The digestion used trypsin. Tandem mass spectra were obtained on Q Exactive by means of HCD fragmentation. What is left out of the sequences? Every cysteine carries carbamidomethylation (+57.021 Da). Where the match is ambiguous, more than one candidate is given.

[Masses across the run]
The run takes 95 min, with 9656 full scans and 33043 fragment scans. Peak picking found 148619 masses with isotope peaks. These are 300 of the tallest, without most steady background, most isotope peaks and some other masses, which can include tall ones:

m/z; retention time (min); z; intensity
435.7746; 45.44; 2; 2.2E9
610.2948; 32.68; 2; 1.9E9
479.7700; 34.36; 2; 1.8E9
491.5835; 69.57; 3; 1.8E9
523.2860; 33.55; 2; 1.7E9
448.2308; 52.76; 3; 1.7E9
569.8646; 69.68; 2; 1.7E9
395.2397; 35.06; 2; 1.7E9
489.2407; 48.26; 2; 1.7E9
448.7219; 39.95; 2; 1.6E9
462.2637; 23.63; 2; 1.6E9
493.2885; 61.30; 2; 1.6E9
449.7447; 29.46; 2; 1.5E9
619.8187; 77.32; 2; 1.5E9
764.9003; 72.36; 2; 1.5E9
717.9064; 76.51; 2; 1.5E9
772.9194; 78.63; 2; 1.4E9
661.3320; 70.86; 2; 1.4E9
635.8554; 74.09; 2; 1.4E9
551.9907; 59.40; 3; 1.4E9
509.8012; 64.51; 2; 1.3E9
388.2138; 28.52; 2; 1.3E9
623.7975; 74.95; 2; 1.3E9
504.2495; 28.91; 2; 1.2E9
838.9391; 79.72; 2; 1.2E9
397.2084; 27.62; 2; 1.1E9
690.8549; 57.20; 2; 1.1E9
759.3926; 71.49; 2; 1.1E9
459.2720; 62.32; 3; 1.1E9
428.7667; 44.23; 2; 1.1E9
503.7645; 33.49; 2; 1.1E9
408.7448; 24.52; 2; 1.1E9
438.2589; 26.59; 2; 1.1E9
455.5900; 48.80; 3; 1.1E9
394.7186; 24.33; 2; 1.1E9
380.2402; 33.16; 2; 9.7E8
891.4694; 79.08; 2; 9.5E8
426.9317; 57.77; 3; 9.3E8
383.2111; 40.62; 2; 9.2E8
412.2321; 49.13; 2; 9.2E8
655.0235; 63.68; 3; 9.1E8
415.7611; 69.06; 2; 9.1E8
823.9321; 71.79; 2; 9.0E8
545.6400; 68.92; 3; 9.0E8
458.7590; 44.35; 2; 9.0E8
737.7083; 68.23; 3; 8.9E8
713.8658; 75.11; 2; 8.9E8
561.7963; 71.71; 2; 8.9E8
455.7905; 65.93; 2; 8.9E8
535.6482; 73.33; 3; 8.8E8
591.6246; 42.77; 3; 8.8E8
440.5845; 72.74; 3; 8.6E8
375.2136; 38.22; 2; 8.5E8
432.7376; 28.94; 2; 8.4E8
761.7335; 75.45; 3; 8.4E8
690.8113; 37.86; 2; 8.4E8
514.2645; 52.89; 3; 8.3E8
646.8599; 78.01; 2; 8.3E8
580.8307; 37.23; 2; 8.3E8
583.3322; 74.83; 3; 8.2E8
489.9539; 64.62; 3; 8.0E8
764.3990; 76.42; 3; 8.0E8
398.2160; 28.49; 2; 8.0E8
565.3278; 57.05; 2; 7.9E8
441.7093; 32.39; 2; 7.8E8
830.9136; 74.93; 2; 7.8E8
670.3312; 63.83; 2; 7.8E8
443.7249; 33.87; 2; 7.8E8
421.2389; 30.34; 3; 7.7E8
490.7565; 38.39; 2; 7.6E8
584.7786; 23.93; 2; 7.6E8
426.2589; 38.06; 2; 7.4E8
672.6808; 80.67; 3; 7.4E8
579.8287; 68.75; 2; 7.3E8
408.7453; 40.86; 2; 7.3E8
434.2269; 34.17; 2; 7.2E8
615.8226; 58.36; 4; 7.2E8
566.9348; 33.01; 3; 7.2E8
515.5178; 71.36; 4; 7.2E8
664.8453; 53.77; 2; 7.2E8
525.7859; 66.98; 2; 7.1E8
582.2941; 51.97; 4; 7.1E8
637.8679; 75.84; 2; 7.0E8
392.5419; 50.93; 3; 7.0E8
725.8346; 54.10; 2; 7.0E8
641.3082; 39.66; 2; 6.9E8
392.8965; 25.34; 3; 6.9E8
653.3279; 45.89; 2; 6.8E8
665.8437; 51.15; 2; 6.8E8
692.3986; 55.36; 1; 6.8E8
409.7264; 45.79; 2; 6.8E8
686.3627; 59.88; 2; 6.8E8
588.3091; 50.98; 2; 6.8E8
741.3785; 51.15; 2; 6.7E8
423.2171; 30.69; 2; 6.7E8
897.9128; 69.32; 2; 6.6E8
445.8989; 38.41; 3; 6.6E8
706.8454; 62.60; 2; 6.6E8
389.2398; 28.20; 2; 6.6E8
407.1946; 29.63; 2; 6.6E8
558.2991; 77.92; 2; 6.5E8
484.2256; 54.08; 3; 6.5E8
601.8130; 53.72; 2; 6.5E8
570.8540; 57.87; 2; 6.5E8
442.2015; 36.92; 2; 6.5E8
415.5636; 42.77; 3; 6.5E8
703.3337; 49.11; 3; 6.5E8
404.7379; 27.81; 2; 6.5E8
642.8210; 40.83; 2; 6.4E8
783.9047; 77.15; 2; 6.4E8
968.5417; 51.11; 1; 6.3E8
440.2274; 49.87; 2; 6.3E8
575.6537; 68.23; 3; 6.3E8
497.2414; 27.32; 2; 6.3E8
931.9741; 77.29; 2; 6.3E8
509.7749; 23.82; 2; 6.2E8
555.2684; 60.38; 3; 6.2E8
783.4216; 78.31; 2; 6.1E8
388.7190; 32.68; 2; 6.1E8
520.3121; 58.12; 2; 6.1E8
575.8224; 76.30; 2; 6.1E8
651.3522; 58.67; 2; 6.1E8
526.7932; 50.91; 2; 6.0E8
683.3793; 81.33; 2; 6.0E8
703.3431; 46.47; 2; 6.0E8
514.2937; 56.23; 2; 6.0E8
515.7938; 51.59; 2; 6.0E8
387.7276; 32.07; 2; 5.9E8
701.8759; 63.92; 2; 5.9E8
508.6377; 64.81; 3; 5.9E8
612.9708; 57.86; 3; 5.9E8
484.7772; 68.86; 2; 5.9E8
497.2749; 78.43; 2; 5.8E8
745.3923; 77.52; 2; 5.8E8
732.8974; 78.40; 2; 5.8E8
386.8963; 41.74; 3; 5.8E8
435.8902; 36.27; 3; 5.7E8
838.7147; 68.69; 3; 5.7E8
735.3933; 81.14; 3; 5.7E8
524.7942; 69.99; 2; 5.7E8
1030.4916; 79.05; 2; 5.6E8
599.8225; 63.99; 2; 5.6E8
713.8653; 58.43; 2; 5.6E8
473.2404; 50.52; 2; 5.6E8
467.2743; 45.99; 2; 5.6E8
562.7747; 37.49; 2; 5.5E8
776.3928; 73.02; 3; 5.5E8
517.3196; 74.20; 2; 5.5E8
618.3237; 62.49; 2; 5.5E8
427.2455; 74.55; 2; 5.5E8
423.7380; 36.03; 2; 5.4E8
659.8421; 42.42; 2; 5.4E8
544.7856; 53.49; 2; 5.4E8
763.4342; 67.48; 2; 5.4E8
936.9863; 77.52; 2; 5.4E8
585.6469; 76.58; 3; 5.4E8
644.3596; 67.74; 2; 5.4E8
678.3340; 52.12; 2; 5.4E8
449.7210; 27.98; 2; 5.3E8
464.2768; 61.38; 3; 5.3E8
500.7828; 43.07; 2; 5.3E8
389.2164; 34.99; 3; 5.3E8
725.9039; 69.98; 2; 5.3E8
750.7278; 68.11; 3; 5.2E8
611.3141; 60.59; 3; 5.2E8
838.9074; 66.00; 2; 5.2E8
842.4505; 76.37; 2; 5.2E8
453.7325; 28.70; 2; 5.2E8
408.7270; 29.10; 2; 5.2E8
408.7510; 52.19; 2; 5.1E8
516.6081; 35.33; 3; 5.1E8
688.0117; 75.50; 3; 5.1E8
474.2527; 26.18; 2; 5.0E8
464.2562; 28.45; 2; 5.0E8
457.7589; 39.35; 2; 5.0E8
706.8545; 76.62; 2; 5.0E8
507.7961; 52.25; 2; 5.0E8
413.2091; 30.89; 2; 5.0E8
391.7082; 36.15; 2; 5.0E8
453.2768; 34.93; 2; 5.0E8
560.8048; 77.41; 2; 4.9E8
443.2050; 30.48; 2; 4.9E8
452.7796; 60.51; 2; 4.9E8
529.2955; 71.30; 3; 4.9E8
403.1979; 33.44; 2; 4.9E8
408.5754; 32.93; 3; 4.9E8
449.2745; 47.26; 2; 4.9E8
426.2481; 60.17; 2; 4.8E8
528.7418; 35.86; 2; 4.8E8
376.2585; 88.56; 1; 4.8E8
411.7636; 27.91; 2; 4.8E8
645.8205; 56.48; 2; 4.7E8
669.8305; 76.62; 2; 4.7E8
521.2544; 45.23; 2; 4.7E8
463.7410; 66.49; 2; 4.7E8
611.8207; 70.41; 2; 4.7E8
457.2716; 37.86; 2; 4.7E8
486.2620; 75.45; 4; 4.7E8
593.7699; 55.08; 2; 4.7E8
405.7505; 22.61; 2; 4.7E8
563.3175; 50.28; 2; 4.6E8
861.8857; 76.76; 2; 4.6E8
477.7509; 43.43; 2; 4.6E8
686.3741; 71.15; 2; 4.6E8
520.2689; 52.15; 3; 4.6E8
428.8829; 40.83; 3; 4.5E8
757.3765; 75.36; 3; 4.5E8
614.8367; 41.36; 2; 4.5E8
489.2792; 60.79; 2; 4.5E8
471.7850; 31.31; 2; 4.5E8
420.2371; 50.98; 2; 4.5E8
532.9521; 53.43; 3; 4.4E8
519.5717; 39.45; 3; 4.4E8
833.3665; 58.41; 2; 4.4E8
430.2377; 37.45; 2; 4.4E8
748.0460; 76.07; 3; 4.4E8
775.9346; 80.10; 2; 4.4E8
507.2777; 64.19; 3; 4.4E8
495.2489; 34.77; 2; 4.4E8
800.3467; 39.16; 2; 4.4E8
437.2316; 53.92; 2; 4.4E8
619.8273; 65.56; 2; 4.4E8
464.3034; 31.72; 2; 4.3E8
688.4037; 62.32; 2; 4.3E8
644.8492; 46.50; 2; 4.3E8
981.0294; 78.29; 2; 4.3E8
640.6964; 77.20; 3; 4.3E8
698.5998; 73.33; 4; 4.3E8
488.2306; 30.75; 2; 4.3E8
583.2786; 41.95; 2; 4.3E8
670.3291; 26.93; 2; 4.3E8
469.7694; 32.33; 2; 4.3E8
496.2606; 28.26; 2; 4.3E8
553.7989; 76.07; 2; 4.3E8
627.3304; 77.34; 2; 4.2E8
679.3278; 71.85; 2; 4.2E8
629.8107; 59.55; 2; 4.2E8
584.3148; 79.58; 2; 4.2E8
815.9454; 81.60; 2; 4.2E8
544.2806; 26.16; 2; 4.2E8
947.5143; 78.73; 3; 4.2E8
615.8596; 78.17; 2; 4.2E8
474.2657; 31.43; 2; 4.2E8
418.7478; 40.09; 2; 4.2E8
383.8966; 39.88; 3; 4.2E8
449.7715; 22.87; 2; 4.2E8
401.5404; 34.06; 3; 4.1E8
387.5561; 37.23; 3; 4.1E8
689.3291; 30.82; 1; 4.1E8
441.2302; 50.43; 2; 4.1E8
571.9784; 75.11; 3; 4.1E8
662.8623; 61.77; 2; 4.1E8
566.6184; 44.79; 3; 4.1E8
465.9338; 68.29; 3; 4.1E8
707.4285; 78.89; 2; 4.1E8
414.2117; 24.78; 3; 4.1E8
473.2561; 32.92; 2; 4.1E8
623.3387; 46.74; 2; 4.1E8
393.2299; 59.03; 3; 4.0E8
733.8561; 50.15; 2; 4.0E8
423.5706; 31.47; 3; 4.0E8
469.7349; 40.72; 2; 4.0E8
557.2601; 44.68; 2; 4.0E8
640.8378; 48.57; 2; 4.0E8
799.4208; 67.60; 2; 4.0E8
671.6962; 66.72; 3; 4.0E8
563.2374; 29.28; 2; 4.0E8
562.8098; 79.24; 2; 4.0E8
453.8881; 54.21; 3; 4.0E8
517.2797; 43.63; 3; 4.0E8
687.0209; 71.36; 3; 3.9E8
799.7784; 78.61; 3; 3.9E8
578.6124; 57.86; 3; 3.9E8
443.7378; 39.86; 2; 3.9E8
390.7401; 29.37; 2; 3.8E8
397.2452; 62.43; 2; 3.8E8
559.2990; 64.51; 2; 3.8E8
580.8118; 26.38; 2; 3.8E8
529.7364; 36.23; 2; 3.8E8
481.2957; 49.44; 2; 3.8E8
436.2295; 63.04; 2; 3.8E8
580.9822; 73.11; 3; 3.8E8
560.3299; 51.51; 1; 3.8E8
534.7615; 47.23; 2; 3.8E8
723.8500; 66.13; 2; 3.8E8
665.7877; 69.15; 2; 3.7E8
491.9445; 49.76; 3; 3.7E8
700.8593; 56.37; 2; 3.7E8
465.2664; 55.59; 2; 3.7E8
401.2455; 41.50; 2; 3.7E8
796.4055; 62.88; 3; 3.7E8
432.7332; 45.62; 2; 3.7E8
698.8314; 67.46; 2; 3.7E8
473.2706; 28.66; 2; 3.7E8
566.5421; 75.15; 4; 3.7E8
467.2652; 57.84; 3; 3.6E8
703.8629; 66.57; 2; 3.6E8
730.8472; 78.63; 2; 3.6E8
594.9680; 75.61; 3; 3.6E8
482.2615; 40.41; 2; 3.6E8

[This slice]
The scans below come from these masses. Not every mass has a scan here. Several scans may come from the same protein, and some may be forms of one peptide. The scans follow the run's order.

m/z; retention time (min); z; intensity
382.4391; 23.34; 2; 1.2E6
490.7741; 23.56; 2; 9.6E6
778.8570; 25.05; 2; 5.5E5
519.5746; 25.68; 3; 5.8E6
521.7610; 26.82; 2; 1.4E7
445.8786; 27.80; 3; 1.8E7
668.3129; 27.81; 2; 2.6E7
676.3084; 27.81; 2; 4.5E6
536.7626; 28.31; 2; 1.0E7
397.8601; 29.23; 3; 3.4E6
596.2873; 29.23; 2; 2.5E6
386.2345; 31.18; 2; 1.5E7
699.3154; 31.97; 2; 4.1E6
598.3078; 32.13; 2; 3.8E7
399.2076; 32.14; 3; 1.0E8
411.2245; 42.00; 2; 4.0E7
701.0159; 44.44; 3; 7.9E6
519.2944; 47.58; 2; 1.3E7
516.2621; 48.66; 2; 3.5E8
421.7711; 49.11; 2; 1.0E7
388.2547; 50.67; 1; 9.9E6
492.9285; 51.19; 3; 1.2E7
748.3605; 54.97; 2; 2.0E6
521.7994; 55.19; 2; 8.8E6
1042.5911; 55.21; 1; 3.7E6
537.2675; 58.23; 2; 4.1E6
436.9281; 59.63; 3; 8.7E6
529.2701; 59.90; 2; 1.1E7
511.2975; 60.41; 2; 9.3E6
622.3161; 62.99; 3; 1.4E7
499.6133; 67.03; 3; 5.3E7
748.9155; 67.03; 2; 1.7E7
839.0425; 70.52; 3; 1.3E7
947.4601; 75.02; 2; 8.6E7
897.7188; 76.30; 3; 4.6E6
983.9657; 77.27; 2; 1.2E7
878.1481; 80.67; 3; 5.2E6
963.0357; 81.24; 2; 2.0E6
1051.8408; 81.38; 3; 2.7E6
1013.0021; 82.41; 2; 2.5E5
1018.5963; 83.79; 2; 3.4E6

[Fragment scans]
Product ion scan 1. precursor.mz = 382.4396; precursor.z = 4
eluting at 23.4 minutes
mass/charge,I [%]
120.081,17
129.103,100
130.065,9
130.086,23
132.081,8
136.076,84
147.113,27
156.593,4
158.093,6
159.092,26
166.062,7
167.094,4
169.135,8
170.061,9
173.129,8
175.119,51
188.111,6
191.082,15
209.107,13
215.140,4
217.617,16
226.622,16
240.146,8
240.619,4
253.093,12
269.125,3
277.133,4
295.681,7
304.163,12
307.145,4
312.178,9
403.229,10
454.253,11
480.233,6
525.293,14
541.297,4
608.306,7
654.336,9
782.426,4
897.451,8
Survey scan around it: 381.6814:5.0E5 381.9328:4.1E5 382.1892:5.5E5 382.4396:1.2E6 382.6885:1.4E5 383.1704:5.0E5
What it could be:
* YWAAHDKEAAAHR as its M+1 isotope	confident
Ions assigned:
- 136.076: imm. Y
- 156.593: y2 2+
- 158.093: y1-NH3
- 159.092: imm. W
- 175.119: y1
- 312.178: y2
- 454.253: y4
- 525.293: y5
- 654.336: y6
- 782.426: y7
- 897.451: y8

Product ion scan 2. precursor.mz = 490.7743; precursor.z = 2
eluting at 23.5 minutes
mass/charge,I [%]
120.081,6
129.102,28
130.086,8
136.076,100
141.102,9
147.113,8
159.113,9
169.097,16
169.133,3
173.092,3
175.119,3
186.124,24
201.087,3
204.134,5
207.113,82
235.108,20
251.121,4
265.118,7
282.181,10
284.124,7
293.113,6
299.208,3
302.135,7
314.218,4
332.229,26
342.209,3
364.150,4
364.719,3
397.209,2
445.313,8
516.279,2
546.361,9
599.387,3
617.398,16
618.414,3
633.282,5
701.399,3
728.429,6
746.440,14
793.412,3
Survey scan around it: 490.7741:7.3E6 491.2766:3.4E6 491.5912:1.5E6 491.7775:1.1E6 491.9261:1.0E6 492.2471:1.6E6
What it could be:
* SFEALKASK	probable
Ions assigned:
- 120.081: imm. F
- 129.102: y1-H2O
- 130.086: y1-NH3
- 147.113: y1
- 207.113: a2
- 235.108: b2
- 364.150: b3
- 364.719: y7-H2O 2+
- 546.361: y5
- 599.387: y6-H2O
- 617.398: y6
- 728.429: y7-H2O
- 746.440: y7

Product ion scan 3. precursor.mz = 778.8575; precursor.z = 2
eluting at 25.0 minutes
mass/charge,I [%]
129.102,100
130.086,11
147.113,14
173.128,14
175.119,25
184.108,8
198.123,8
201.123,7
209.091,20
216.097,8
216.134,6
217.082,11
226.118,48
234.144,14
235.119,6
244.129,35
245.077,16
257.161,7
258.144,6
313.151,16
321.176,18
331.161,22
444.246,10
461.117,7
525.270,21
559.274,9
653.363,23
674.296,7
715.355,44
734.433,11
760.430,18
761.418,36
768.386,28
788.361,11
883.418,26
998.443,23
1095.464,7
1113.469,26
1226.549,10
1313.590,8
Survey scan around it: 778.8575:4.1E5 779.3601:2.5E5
What it could be:
* DKSLDDN[Deamidated]DKGFSSK	confident
Ions assigned:
- 129.102: y1-H2O
- 130.086: y1-NH3
- 147.113: y1
- 173.128: int SL-CO
- 201.123: int SL
- 216.134: a2
- 226.118: b2-H2O
- 234.144: y2
- 244.129: b2
- 313.151: b3-H2O
- 321.176: y3
- 331.161: b3
- 444.246: b4
- 461.117: int DDN[Deamidated]D
- 525.270: y5
- 559.274: b5
- 653.363: y6
- 674.296: b6
- 768.386: y7
- 883.418: y8
- 998.443: y9
- 1095.464: y10-H2O
- 1113.469: y10
- 1226.549: y11
- 1313.590: y12

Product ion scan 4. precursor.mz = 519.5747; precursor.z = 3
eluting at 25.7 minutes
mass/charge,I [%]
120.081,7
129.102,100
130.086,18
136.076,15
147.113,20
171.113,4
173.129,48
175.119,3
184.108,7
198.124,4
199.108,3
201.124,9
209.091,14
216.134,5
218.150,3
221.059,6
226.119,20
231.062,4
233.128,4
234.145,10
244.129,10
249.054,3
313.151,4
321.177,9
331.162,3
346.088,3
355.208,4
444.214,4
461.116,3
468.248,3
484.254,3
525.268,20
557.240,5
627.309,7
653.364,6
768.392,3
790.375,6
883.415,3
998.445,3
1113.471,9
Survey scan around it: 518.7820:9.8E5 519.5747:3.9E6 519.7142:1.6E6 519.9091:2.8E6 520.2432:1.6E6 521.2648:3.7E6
Same neutral mass as scan 3, in a different charge state. Recurring here: scan 3's y2, y3, y5, y6, y7, y8, y9 and y10.
What it could be:
* DKSLDDN[Deamidated]DKGFSSK	confident
Ions assigned:
- 120.081: imm. F
- 129.102: y1-H2O
- 130.086: y1-NH3
- 147.113: y1
- 216.134: a2
- 226.119: b2-H2O
- 234.145: y2
- 244.129: b2
- 313.151: b3-H2O
- 321.177: y3
- 331.162: b3
- 346.088: int DDN[Deamidated]
- 461.116: int DDN[Deamidated]D
- 468.248: y4
- 525.268: y5
- 557.240: y10 2+
- 653.364: y6
- 768.392: y7
- 883.415: y8
- 998.445: y9
- 1113.471: y10

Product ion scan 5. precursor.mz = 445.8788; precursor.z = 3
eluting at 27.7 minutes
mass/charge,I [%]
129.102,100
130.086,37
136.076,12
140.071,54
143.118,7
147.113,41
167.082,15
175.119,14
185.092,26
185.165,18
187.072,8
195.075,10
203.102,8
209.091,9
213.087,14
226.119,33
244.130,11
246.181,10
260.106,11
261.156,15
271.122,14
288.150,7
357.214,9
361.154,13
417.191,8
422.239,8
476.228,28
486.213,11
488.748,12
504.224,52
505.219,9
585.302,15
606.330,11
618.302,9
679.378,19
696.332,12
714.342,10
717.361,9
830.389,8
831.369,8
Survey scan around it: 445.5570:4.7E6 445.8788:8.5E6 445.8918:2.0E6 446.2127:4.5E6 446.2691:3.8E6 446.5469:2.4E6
What it could be:
* ETEGLREEMNK	probable
Ions assigned:
- 129.102: y1-H2O
- 130.086: y1-NH3
- 147.113: y1
- 203.102: a2
- 213.087: b2-H2O
- 244.130: y2-NH3
- 261.156: y2
- 488.748: y8 2+

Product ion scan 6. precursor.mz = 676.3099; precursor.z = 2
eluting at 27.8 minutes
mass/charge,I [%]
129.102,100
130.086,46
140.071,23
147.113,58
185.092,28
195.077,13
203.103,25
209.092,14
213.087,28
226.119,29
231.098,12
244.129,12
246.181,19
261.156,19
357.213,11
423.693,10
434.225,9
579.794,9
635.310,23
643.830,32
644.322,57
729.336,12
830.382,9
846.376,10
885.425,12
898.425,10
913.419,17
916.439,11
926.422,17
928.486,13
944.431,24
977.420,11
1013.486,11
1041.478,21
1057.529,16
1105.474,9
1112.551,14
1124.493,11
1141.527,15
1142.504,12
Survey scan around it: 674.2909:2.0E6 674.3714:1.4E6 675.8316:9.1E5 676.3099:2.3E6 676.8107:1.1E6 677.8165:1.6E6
What it could be:
* ETEGLREEM[Oxidation]NK	probable
Ions assigned:
- 129.102: y1-H2O
- 130.086: y1-NH3
- 147.113: y1
- 203.103: a2
- 213.087: b2-H2O
- 231.098: b2
- 244.129: y2-NH3
- 261.156: y2
- 916.439: a8
- 926.422: b8-H2O
- 928.486: y8-CH4SO
- 944.431: b8
- 1057.529: y9-CH4SO

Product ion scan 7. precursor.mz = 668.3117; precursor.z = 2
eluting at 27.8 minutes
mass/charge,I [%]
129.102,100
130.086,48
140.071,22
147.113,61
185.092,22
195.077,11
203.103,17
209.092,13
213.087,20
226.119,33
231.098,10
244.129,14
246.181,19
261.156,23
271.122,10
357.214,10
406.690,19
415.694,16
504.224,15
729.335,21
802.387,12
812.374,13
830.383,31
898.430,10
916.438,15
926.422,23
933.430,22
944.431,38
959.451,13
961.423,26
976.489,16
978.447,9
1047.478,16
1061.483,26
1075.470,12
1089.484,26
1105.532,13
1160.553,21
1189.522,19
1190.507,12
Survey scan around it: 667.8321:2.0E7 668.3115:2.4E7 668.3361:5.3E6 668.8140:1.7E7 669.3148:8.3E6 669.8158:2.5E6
Compared with scan 6, this peptide measures about 16.00 Da lighter. Recurring here: that scan's b2, b8, y1 and y2.
What it could be:
* ETEGLREEMNK	probable
Ions assigned:
- 129.102: y1-H2O
- 130.086: y1-NH3
- 147.113: y1
- 203.103: a2
- 213.087: b2-H2O
- 231.098: b2
- 244.129: y2-NH3
- 261.156: y2
- 916.438: a8
- 926.422: b8-H2O
- 944.431: b8
- 976.489: y8
- 1047.478: a9
- 1075.470: b9
- 1105.532: y9
- 1189.522: b10

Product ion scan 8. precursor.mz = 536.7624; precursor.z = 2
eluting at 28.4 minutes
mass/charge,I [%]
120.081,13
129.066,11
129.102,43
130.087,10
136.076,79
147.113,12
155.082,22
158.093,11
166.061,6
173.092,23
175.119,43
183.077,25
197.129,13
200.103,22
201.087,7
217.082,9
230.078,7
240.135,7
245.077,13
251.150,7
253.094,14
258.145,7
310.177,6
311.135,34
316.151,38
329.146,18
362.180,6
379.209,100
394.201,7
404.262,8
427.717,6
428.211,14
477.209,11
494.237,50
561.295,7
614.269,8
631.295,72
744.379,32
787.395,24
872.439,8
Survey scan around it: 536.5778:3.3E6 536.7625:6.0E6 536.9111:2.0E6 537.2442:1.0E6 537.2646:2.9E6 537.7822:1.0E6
What it could be:
* EAQIHDGFR	confident
Ions assigned:
- 120.081: imm. F
- 158.093: y1-NH3
- 173.092: a2
- 175.119: y1
- 183.077: b2-H2O
- 200.103: int AQ
- 201.087: b2
- 251.150: int IH
- 253.094: int HD
- 311.135: b3-H2O
- 316.151: y5 2+
- 329.146: b3
- 362.180: y3-NH3
- 379.209: y3
- 427.717: y7-H2O 2+
- 428.211: y7-NH3 2+
- 477.209: y4-NH3
- 494.237: y4
- 614.269: y5-NH3
- 631.295: y5
- 744.379: y6
- 872.439: y7

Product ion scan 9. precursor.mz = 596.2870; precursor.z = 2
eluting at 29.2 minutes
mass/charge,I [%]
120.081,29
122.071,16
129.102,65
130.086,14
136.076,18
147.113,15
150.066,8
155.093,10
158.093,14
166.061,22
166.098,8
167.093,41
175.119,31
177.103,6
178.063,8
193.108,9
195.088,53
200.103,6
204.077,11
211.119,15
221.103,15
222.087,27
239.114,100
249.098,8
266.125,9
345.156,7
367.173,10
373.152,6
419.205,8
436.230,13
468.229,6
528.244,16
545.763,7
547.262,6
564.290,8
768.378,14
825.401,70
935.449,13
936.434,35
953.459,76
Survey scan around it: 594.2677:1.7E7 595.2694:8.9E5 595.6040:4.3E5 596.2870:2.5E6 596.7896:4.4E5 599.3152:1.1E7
What it could be:
* THQGGFQGGFR	confident
Ions assigned:
- 120.081: imm. F
- 158.093: y1-NH3
- 175.119: y1
- 211.119: a2
- 221.103: b2-H2O
- 239.114: b2
- 266.125: int HQ
- 367.173: b3
- 419.205: y4-NH3
- 436.230: y4
- 545.763: y10 2+
- 547.262: y5-NH3
- 564.290: y5
- 768.378: y7
- 825.401: y8
- 936.434: y9-NH3
- 953.459: y9

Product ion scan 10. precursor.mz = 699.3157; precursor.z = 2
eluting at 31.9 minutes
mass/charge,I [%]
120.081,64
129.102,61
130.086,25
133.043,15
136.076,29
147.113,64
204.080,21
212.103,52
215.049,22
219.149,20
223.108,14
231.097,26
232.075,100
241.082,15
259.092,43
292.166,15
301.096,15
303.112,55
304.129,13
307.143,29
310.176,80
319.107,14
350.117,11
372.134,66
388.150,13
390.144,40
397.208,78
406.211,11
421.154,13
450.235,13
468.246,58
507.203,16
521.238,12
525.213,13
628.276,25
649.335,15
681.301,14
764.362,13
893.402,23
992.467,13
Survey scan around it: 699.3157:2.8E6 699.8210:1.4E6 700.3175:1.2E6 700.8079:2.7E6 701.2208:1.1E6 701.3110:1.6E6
What it could be:
* EEFVEDKDVCK	confident
Ions assigned:
- 120.081: imm. F
- 129.102: y1-H2O
- 130.086: y1-NH3
- 133.043: imm. C(cam)
- 147.113: y1
- 231.097: a2
- 241.082: b2-H2O
- 259.092: b2
- 307.143: y2
- 388.150: b3-H2O
- 406.211: y3
- 521.238: y4
- 649.335: y5
- 764.362: y6
- 893.402: y7
- 992.467: y8

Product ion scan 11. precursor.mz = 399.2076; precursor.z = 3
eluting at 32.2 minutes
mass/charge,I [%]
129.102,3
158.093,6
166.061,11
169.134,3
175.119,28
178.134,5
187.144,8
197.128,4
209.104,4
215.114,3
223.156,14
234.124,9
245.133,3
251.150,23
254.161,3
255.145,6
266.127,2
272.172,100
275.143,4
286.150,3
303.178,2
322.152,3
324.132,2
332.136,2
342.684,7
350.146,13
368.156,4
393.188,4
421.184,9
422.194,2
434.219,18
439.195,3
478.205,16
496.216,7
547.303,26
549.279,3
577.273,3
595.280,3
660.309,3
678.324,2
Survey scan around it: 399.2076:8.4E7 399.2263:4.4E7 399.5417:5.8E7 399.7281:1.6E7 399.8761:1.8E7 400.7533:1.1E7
What it could be:
* ETHAGVTLDPR	confident
Ions assigned:
- 158.093: y1-NH3
- 175.119: y1
- 209.104: int HA
- 254.161: y2-H2O
- 255.145: y2-NH3
- 266.127: int HAG
- 272.172: y2
- 350.146: b3-H2O
- 368.156: b3
- 421.184: b4-H2O
- 439.195: b4
- 478.205: b5-H2O
- 496.216: b5
- 577.273: b6-H2O
- 595.280: b6
- 678.324: b7-H2O

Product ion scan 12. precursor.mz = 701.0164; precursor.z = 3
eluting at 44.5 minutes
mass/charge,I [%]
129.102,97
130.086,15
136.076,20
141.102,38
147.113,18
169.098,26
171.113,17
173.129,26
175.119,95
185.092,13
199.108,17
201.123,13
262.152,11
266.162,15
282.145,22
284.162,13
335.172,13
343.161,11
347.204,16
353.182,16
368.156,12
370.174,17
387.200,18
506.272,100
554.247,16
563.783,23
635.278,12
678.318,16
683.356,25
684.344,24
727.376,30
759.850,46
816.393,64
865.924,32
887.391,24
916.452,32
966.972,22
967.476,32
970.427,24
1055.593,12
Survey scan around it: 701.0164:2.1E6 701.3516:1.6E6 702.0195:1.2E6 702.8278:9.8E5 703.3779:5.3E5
What it could be:
* APTTVIYNDDQRPSGVPDR	confident
Ions assigned:
- 136.076: imm. Y
- 141.102: a2
- 169.098: b2
- 171.113: int PT-CO
- 173.129: int TV-CO
- 175.119: y1
- 185.092: int PS
- 199.108: int PT
- 201.123: int TV
- 353.182: b4-H2O
- 370.174: y3-NH3
- 387.200: y3
- 506.272: y9 2+
- 563.783: y10 2+
- 678.318: y12 2+
- 727.376: y7
- 759.850: y13 2+
- 816.393: y14 2+
- 865.924: y15 2+
- 916.452: y16 2+
- 966.972: y17 2+
- 967.476: y17 2+ iso1

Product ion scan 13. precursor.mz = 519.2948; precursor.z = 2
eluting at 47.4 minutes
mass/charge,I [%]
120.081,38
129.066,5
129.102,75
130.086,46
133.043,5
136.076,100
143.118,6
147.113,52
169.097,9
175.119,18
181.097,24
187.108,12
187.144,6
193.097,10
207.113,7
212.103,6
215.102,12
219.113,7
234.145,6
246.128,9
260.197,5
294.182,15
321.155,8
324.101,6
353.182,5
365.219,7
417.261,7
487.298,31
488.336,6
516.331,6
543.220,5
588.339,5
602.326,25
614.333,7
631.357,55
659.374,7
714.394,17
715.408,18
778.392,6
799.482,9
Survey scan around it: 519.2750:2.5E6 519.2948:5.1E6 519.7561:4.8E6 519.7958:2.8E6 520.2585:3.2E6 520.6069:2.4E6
What it could be:
* RFIVDM[Oxidation]IK	confident
Ions assigned:
- 120.081: imm. F
- 129.102: y1-H2O
- 130.086: y1-NH3
- 147.113: y1
- 260.197: y2
- 417.261: b3
- 487.298: p-CH4SO 2+
- 488.336: a4
- 516.331: b4
- 614.333: b5-NH3
- 631.357: b5
- 714.394: b6-CH4SO
- 778.392: b6

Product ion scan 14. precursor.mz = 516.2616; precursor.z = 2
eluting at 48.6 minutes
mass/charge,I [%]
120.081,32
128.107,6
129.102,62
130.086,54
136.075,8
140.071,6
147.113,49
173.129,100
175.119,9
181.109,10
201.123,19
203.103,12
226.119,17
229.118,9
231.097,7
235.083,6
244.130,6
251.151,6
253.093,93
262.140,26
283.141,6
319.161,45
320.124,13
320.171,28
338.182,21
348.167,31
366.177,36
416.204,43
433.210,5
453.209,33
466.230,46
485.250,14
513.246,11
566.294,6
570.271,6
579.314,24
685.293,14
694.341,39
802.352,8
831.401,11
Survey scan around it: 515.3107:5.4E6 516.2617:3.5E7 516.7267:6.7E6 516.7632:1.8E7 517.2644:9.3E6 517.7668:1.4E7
What it could be:
* SLHDIFGDK	confident
Ions assigned:
- 120.081: imm. F
- 129.102: y1-H2O
- 130.086: y1-NH3
- 147.113: y1
- 173.129: a2
- 201.123: b2
- 229.118: int DI
- 244.130: y2-H2O
- 251.151: int LH
- 253.093: int HD
- 262.140: y2
- 319.161: y3
- 320.124: int FGD
- 320.171: b3-H2O
- 338.182: b3
- 366.177: int LHD
- 416.204: y7 2+
- 433.210: int DIFG
- 453.209: b4
- 466.230: y4
- 513.246: int HDIF
- 566.294: b5
- 579.314: y5
- 694.341: y6
- 831.401: y7

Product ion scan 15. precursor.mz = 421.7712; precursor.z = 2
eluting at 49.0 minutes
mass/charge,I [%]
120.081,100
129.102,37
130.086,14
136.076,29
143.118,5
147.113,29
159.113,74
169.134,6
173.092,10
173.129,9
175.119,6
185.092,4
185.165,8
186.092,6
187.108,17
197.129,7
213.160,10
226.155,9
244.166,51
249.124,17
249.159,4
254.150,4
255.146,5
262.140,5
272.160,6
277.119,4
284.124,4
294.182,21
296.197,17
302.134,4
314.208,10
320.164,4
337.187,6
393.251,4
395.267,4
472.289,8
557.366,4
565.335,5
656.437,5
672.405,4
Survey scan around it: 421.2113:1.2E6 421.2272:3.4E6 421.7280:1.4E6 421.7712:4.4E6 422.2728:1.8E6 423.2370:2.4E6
What it could be:
* SVVLTVPK	confident
Ions assigned:
- 129.102: y1-H2O
- 130.086: y1-NH3
- 147.113: y1
- 159.113: a2
- 187.108: b2
- 226.155: y2-H2O
- 244.166: y2
- 296.197: int VLT-H2O
- 314.208: int VLT
- 557.366: y5
- 656.437: y6

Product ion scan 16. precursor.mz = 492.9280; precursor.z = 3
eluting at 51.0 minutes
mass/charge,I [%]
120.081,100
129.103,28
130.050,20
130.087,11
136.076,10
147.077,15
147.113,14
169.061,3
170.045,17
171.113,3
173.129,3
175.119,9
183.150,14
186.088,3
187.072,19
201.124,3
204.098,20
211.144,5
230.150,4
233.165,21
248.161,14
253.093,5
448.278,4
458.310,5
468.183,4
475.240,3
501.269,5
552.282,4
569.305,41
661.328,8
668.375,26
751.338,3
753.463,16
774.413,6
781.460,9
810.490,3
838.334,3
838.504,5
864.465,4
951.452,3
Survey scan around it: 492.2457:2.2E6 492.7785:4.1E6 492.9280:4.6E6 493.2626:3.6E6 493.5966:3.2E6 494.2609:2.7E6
What it could be:
* FLGGTHDSTISLTK	probable
Ions assigned:
- 120.081: imm. F
- 129.103: y1-H2O
- 130.087: y1-NH3
- 147.113: y1
- 230.150: y2-H2O
- 233.165: a2
- 248.161: y2
- 448.278: y4
- 501.269: y9 2+
- 864.465: y8

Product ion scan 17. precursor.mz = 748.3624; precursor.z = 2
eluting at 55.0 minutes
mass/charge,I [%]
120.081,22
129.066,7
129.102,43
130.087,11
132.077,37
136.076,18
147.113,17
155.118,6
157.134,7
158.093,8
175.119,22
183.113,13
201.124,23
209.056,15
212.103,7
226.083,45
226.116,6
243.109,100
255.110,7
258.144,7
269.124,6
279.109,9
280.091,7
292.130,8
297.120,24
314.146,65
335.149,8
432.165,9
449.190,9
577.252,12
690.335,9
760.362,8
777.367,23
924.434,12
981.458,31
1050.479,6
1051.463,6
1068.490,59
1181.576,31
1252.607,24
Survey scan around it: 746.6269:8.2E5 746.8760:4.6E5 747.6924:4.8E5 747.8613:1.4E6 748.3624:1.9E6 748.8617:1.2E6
What it could be:
* NQALSGFSLQNCR as its M+1 isotope	confident
Ions assigned:
- 120.081: imm. F
- 158.093: y1-NH3
- 175.119: y1
- 183.113: int LS-H2O
- 201.124: int LS
- 226.083: b2-NH3
- 243.109: b2
- 258.144: int LSG
- 292.130: int SGF
- 297.120: b3-NH3
- 314.146: b3
- 335.149: y2
- 432.165: y3-NH3
- 449.190: y3
- 577.252: y4
- 690.335: y5
- 777.367: y6
- 924.434: y7
- 981.458: y8
- 1050.479: y9-H2O
- 1051.463: y9-NH3
- 1068.490: y9
- 1181.576: y10
- 1252.607: y11

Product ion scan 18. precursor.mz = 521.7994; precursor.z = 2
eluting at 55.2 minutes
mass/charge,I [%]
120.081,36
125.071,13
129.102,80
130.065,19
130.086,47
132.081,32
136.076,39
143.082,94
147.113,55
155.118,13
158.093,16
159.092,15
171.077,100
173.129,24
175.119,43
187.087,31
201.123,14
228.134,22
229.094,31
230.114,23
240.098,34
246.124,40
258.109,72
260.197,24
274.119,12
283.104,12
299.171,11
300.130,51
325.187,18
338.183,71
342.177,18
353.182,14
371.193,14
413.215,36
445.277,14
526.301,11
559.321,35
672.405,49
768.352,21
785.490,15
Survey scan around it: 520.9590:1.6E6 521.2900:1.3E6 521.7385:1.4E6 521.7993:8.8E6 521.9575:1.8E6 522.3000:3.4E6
What it could be:
* EQILQQVGK	confident
Ions assigned:
- 129.102: y1-H2O
- 130.086: y1-NH3
- 147.113: y1
- 230.114: a2
- 240.098: b2-H2O
- 258.109: b2
- 353.182: b3-H2O
- 371.193: b3
- 413.215: int QQVG
- 559.321: y5
- 672.405: y6
- 785.490: y7

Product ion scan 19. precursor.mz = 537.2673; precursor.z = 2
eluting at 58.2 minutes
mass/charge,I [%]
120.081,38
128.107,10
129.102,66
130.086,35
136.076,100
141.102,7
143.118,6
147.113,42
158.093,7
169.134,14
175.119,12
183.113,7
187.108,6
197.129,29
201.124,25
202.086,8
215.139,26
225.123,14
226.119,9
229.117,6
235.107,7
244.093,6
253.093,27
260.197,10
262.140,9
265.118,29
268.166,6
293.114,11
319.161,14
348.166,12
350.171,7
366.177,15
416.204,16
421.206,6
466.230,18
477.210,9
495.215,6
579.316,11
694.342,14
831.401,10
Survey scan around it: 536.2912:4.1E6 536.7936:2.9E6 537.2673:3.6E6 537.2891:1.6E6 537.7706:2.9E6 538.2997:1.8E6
Relative to scan 14, the neutral mass is about 42.01 Da heavier. Recurring here: that scan's y1, y2, y3, y4, y5, y6, y7 and y7 2+.
What it could be:
* [Acetyl]-SLHDIFGDK	probable
Ions assigned:
- 120.081: imm. F
- 129.102: y1-H2O
- 130.086: y1-NH3
- 147.113: y1
- 215.139: a2
- 225.123: b2-H2O
- 262.140: y2
- 319.161: y3
- 366.177: int LHD
- 416.204: y7 2+
- 466.230: y4
- 477.210: b4-H2O
- 579.316: y5
- 694.342: y6
- 831.401: y7

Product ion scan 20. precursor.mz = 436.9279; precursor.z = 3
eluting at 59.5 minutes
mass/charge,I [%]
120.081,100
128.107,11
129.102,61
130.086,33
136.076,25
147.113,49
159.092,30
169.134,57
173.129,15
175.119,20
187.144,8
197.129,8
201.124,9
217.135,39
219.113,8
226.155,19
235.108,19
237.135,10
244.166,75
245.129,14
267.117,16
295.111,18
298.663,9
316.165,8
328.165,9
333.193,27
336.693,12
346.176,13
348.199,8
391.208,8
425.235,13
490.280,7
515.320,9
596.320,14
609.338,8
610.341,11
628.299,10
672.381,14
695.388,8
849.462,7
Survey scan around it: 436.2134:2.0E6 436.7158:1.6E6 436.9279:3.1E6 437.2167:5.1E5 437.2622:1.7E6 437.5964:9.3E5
What it could be:
* VPFTLHVATVPK	likely
Ions assigned:
- 120.081: imm. F
- 129.102: y1-H2O
- 130.086: y1-NH3
- 147.113: y1
- 169.134: a2
- 173.129: int TV-CO
- 197.129: b2
- 201.124: int TV
- 217.135: int PF-CO
- 226.155: y2-H2O
- 237.135: int HV
- 244.166: y2
- 245.129: int PF
- 328.165: int PFT-H2O
- 346.176: int PFT
- 348.199: b6 2+
- 515.320: y5
- 596.320: int PFTLH
- 695.388: b6

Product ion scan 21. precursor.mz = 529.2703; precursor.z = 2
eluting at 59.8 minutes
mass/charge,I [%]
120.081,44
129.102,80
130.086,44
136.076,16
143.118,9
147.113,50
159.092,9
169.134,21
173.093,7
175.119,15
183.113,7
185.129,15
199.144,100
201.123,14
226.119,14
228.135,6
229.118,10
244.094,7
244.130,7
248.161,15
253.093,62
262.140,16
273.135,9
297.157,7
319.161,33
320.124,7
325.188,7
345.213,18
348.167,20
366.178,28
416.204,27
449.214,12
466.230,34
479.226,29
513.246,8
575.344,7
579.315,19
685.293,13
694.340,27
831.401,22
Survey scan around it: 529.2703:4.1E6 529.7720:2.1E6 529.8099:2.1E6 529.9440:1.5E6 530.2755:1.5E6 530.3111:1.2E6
Relative to scan 14, this peptide measures about 26.02 Da heavier. Shared peaks include that scan's y1, y2, y3, y4, y5, y6, y7 and y7 2+. Shifted by that mass: scan 14's b4 to 479.226.
What it could be:
* [Delta:H(2)C(2)]-SLHDIFGDK	probable
Ions assigned:
- 120.081: imm. F
- 129.102: y1-H2O
- 130.086: y1-NH3
- 147.113: y1
- 199.144: a2
- 201.123: int DI-CO
- 229.118: int DI
- 244.130: y2-H2O
- 253.093: int HD
- 262.140: y2
- 319.161: y3
- 320.124: int FGD
- 366.178: int LHD
- 416.204: y7 2+
- 466.230: y4
- 479.226: b4
- 513.246: int HDIF
- 579.315: y5
- 694.340: y6
- 831.401: y7

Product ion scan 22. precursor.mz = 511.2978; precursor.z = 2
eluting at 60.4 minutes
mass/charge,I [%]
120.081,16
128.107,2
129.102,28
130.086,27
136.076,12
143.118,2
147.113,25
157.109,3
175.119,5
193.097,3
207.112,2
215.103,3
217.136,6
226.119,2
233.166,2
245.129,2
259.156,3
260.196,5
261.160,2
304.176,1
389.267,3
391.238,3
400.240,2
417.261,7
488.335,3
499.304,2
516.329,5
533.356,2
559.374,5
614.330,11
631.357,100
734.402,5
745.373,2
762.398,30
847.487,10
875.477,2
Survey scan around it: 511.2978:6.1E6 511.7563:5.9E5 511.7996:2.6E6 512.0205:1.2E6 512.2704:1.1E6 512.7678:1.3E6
Against scan 13, this peptide measures about 15.99 Da lighter. Shared peaks include that scan's b3, b4, b5, y1 and y2. Moved by the same mass: scan 13's b6 to 762.398.
What it could be:
* RFIVDMIK	confident
Ions assigned:
- 120.081: imm. F
- 129.102: y1-H2O
- 130.086: y1-NH3
- 147.113: y1
- 215.103: int VD
- 233.166: int FI-CO
- 260.196: y2
- 261.160: int FI
- 304.176: b2
- 389.267: a3
- 391.238: y3
- 417.261: b3
- 488.335: a4
- 499.304: b4-NH3
- 516.329: b4
- 614.330: b5-NH3
- 631.357: b5
- 734.402: a6
- 745.373: b6-NH3
- 762.398: b6
- 847.487: a7
- 875.477: b7

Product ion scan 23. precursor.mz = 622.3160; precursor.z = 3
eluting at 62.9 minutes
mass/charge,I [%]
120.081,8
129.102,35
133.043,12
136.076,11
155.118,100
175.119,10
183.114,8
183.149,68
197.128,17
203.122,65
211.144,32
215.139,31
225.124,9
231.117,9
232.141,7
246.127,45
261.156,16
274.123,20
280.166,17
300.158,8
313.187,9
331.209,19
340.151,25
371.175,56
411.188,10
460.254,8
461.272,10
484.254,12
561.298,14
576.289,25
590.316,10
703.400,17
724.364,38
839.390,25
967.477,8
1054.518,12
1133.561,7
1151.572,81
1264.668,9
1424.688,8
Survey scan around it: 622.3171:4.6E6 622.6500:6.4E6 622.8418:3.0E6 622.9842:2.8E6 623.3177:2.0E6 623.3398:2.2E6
What it could be:
* VMPICLPSKDYTEVGR	confident
Ions assigned:
- 133.043: imm. C(cam)
- 136.076: imm. Y
- 175.119: y1
- 183.149: int PI-CO
- 203.122: a2
- 211.144: int PI
- 231.117: b2
- 232.141: y2
- 246.127: int IC-CO
- 274.123: int IC
- 313.187: int PSK
- 331.209: y3
- 371.175: int PIC
- 460.254: y4
- 561.298: y5
- 576.289: y10 2+
- 724.364: y6
- 839.390: y7
- 967.477: y8
- 1054.518: y9
- 1133.561: y10-H2O
- 1151.572: y10
- 1424.688: y12

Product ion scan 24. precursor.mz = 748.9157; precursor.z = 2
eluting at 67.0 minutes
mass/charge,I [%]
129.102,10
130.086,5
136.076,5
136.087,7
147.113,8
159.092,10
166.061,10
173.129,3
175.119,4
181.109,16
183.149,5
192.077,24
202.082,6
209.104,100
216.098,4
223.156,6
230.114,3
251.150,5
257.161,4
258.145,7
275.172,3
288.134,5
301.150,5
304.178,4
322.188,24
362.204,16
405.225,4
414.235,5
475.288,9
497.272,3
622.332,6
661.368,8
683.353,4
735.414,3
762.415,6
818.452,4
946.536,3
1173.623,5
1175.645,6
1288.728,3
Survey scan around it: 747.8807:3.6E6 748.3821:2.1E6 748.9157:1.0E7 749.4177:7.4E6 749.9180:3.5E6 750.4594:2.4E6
What it could be:
* AHITQALTWLSQK	confident
Ions assigned:
- 129.102: y1-H2O
- 130.086: y1-NH3
- 147.113: y1
- 159.092: imm. W
- 181.109: a2
- 209.104: b2
- 216.098: int SQ
- 223.156: int HI-CO
- 230.114: int TQ
- 251.150: int HI
- 257.161: y2-H2O
- 258.145: y2-NH3
- 275.172: y2
- 288.134: int TW
- 301.150: int TQA
- 304.178: b3-H2O
- 322.188: b3
- 362.204: y3
- 405.225: b4-H2O
- 414.235: int ITQA
- 475.288: y4
- 622.332: b6
- 661.368: y5
- 735.414: b7
- 762.415: y6
- 818.452: b8-H2O
- 946.536: y8
- 1175.645: y10
- 1288.728: y11

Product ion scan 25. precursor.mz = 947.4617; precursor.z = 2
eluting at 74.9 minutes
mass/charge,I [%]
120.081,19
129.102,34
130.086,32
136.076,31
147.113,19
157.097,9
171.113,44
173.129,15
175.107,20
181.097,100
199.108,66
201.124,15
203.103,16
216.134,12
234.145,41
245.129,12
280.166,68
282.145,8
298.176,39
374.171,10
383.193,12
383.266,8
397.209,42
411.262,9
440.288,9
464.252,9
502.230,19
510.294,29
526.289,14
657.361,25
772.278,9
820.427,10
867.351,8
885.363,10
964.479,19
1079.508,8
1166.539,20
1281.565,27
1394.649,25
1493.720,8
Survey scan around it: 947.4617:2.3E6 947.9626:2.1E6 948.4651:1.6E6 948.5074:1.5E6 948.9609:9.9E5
What it could be:
* TTPTVLDSDGSYFLYSK	likely
Ions assigned:
- 120.081: imm. F
- 129.102: y1-H2O
- 130.086: y1-NH3
- 136.076: imm. Y
- 147.113: y1
- 171.113: int TP-CO
- 173.129: int TV-CO
- 175.107: a2
- 181.097: int TP-H2O
- 199.108: int TP
- 201.124: int TV
- 203.103: b2
- 216.134: y2-H2O
- 234.145: y2
- 280.166: int PTV-H2O
- 282.145: b3-H2O
- 298.176: int PTV
- 383.193: b4-H2O
- 397.209: y3
- 411.262: int PTVL
- 510.294: y4
- 526.289: int PTVLD
- 657.361: y5
- 820.427: y6
- 964.479: y8
- 1079.508: y9
- 1166.539: y10
- 1281.565: y11
- 1394.649: y12
- 1493.720: y13

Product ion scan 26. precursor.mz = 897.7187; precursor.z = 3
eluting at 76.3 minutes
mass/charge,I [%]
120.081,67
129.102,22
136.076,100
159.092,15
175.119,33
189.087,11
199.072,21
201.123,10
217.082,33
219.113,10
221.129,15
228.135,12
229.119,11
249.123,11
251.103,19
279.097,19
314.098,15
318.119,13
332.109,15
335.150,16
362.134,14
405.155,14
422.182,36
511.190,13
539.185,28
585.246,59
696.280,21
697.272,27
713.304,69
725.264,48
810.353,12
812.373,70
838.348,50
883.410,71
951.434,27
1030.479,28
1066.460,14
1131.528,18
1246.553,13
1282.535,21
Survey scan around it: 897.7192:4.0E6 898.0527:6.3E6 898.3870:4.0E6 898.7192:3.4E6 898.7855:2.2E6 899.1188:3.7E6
What it could be:
* GNDDHWIIDTDYDTFAVQYSCR	confident
Ions assigned:
- 120.081: imm. F
- 136.076: imm. Y
- 159.092: imm. W
- 175.119: y1
- 189.087: int DT-CO
- 199.072: int DT-H2O
- 201.123: int ID-CO
- 217.082: int DT
- 219.113: int FA
- 221.129: int TF-CO
- 228.135: int VQ
- 229.119: int ID
- 249.123: int TF
- 251.103: int YS
- 279.097: int DY
- 314.098: int DTD-H2O
- 332.109: int DTD
- 335.150: y2
- 405.155: y3-NH3
- 422.182: y3
- 511.190: a5
- 539.185: b5
- 585.246: y4
- 696.280: y5-NH3
- 697.272: a6
- 713.304: y5
- 725.264: b6
- 810.353: a7
- 812.373: y6
- 838.348: b7
- 883.410: y7
- 951.434: b8
- 1030.479: y8
- 1066.460: b9
- 1131.528: y9
- 1246.553: y10
- 1282.535: b11

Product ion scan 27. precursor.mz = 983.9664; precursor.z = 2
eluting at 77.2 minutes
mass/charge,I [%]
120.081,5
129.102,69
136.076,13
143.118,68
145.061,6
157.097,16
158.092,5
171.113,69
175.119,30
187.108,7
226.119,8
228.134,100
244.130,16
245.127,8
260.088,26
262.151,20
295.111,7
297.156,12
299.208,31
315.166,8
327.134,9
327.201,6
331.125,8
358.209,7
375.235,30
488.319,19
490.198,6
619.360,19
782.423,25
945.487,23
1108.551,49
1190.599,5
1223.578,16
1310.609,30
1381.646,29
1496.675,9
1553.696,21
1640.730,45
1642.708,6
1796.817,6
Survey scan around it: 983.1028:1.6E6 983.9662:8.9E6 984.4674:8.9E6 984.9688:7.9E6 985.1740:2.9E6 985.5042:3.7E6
What it could be:
* AVGVSGDASDYYYMILSR	confident
Ions assigned:
- 129.102: int VG-CO
- 136.076: imm. Y
- 143.118: a2
- 145.061: int SG
- 157.097: int VG
- 158.092: y1-NH3
- 171.113: b2
- 175.119: y1
- 187.108: int VS
- 226.119: int GVS-H2O
- 228.134: b3
- 244.130: int GVS
- 245.127: y2-NH3
- 260.088: int SGD
- 262.151: y2
- 295.111: int YM
- 299.208: a4
- 327.134: int YY
- 327.201: b4
- 331.125: int SGDA
- 358.209: y3-NH3
- 375.235: y3
- 488.319: y4
- 490.198: int YYY
- 619.360: y5
- 782.423: y6
- 945.487: y7
- 1108.551: y8
- 1223.578: y9
- 1310.609: y10
- 1381.646: y11
- 1496.675: y12
- 1553.696: y13
- 1640.730: y14
- 1796.817: y16

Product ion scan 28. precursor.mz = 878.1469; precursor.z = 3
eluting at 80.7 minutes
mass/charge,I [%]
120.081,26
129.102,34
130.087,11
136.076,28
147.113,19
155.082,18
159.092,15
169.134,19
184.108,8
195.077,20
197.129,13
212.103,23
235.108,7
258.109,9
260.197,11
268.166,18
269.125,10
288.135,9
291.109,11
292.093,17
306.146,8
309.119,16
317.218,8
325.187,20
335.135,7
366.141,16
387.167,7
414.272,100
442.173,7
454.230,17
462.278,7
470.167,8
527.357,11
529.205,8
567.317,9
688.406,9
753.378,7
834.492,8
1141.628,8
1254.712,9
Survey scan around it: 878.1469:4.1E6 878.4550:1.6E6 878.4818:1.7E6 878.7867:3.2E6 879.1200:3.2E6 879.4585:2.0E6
What it could be:
* NPNGYAFSLPVQELADKFIIPGLK as its M+1 isotope	probable
Ions assigned:
- 120.081: imm. F
- 129.102: y1-H2O
- 130.087: y1-NH3
- 136.076: imm. Y
- 147.113: y1
- 155.082: int PG
- 169.134: int PV-CO
- 184.108: a2
- 195.077: b2-NH3
- 197.129: int PV
- 212.103: b2
- 235.108: int YA
- 258.109: int QE
- 260.197: y2
- 268.166: int IPG
- 269.125: int PNG
- 288.135: int AFS-H2O
- 306.146: int AFS
- 309.119: b3-NH3
- 317.218: y3
- 325.187: int PVQ
- 335.135: int NGY
- 366.141: b4-NH3
- 414.272: y4
- 454.230: int PVQE
- 527.357: y5
- 529.205: b5-NH3
- 567.317: int PVQEL
- 834.492: y15 2+

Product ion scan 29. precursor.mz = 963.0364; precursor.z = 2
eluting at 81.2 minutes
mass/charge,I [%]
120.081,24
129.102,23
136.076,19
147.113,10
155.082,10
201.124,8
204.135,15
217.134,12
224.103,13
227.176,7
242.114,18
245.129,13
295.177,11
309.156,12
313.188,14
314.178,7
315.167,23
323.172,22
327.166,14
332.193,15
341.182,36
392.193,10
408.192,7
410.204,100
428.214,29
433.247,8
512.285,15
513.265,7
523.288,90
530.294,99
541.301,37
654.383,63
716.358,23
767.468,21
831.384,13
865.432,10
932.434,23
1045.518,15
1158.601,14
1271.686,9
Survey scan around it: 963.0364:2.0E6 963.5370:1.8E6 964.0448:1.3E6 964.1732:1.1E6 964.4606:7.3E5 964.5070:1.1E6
What it could be:
* [Delta:H(2)C(2)]-AGSVSLLILLTDGEPTQGK	probable
Ions assigned:
- 129.102: y1-H2O
- 147.113: y1
- 155.082: b2
- 201.124: int SL
- 204.135: y2
- 224.103: b3-H2O
- 227.176: int LL
- 242.114: b3
- 309.156: int PTQ-H2O
- 313.188: a4
- 315.167: y3-NH3
- 323.172: b4-H2O
- 327.166: int PTQ
- 332.193: y3
- 341.182: b4
- 410.204: b5-H2O
- 428.214: b5
- 512.285: y5-H2O
- 513.265: y5-NH3
- 523.288: b6-H2O
- 530.294: y5
- 541.301: b6
- 654.383: b7
- 716.358: y7
- 767.468: b8
- 831.384: y8
- 932.434: y9
- 1045.518: y10
- 1158.601: y11
- 1271.686: y12

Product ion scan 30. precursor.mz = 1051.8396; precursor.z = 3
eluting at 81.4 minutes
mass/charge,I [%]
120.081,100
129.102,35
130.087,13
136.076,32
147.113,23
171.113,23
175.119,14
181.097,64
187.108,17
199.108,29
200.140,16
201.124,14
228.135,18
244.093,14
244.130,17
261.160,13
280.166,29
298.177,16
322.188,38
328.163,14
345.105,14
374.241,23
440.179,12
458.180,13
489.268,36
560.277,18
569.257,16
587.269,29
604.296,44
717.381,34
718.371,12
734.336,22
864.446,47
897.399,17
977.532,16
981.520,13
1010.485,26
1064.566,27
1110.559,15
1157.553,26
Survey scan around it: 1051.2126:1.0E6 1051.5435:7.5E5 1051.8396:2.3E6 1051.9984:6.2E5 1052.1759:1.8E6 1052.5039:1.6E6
What it could be:
* DVDKEFYLFPTVFDENESLFLDDNIK as its M+1 isotope	probable
Ions assigned:
- 120.081: imm. F
- 129.102: y1-H2O
- 130.087: y1-NH3
- 136.076: imm. Y
- 147.113: y1
- 171.113: int PT-CO
- 181.097: int PT-H2O
- 187.108: a2
- 199.108: int PT
- 200.140: int NI-CO
- 201.124: int TV
- 228.135: int NI
- 244.093: int EN
- 244.130: int DK
- 261.160: int LF
- 280.166: int PTV-H2O
- 298.177: int PTV
- 345.105: int DDN
- 374.241: y3
- 489.268: y4
- 560.277: int PTVFD
- 569.257: b5-H2O
- 587.269: b5
- 604.296: y5
- 717.381: y6
- 734.336: b6
- 864.446: y7
- 897.399: b7
- 977.532: y8
- 1010.485: b8
- 1064.566: y9
- 1157.553: b9

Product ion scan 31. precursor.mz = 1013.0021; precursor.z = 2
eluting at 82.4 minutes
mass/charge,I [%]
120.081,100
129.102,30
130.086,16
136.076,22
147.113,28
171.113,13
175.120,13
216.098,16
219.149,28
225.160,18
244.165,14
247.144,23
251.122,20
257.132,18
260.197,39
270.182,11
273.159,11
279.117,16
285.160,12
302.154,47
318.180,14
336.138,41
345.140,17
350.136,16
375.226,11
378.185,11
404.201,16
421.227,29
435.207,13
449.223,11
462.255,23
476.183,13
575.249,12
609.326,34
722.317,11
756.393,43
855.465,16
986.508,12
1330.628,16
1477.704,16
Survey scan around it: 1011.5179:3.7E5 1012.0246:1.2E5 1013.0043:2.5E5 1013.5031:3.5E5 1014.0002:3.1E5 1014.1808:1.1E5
What it could be:
* LGMFVFSQEMVFFSDLK	confident
Ions assigned:
- 120.081: imm. F
- 129.102: y1-H2O
- 130.086: y1-NH3
- 147.113: y1
- 171.113: b2
- 216.098: int SQ
- 219.149: int FV-CO
- 247.144: int FV
- 251.122: int MF-CO
- 260.197: y2
- 279.117: int MF
- 302.154: b3
- 336.138: int GMF
- 345.140: int SQE
- 350.136: int FSD
- 375.226: y3
- 378.185: int MFV
- 421.227: a4
- 435.207: int GMFV
- 449.223: b4
- 462.255: y4
- 476.183: int SQEM
- 609.326: y5
- 756.393: y6
- 855.465: y7
- 986.508: y8
- 1330.628: y11
- 1477.704: y12

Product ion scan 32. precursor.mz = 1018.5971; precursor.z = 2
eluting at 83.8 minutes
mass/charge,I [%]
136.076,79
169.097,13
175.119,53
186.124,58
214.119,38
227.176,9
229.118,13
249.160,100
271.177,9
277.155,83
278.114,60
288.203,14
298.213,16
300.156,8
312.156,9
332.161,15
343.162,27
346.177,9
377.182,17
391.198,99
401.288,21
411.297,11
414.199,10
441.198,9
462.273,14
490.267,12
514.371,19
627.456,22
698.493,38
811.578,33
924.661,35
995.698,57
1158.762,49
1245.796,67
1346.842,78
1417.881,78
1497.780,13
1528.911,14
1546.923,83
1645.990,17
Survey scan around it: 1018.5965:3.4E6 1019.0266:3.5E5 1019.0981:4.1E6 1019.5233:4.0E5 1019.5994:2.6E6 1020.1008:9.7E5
What it could be:
* LYNVEATSYALLALLLLR	confident
Ions assigned:
- 136.076: imm. Y
- 175.119: y1
- 186.124: int NV-CO
- 214.119: int NV
- 227.176: int LL
- 229.118: int VE
- 249.160: a2
- 271.177: y2-NH3
- 277.155: b2
- 278.114: int YN
- 288.203: y2
- 298.213: int ALL
- 300.156: int VEA
- 343.162: int NVE
- 377.182: int YNV
- 391.198: b3
- 401.288: y3
- 411.297: int LLAL
- 414.199: int NVEA
- 462.273: a4
- 490.267: b4
- 514.371: y4
- 627.456: y5
- 698.493: y6
- 811.578: y7
- 924.661: y8
- 995.698: y9
- 1158.762: y10
- 1245.796: y11
- 1346.842: y12
- 1417.881: y13
- 1528.911: y14-H2O
- 1546.923: y14
- 1645.990: y15

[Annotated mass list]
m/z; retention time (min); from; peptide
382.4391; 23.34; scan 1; YWAAHDKEAAAHR as its M+1 isotope
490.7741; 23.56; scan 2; SFEALKASK
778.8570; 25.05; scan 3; DKSLDDN[Deamidated]DKGFSSK
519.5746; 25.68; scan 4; DKSLDDN[Deamidated]DKGFSSK
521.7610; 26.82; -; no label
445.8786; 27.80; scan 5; ETEGLREEMNK
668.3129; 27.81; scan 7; ETEGLREEMNK
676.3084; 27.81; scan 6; ETEGLREEM[Oxidation]NK
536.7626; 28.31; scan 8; EAQIHDGFR
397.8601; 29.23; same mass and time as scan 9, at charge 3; THQGGFQGGFR
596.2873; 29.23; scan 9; THQGGFQGGFR
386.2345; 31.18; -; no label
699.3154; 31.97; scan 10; EEFVEDKDVCK
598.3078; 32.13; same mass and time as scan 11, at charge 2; ETHAGVTLDPR
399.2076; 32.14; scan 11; ETHAGVTLDPR
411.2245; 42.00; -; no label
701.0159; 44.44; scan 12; APTTVIYNDDQRPSGVPDR
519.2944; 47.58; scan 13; RFIVDM[Oxidation]IK
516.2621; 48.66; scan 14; SLHDIFGDK
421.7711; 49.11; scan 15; SVVLTVPK
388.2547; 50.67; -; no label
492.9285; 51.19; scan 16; FLGGTHDSTISLTK
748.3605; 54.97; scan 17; NQALSGFSLQNCR as its M+1 isotope
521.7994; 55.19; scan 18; EQILQQVGK
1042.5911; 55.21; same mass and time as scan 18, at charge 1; EQILQQVGK
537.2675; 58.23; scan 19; [Acetyl]-SLHDIFGDK
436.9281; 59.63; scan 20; VPFTLHVATVPK (uncertain)
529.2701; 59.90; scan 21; [Delta:H(2)C(2)]-SLHDIFGDK
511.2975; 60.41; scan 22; RFIVDMIK
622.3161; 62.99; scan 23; VMPICLPSKDYTEVGR
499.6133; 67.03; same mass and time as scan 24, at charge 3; AHITQALTWLSQK
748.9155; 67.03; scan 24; AHITQALTWLSQK
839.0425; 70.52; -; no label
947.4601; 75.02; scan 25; TTPTVLDSDGSYFLYSK (uncertain)
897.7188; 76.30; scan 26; GNDDHWIIDTDYDTFAVQYSCR
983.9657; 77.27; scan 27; AVGVSGDASDYYYMILSR
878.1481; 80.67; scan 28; NPNGYAFSLPVQELADKFIIPGLK as its M+1 isotope
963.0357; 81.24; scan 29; [Delta:H(2)C(2)]-AGSVSLLILLTDGEPTQGK
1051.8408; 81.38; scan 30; DVDKEFYLFPTVFDENESLFLDDNIK as its M+1 isotope
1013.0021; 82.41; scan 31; LGMFVFSQEMVFFSDLK
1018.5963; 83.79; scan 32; LYNVEATSYALLALLLLR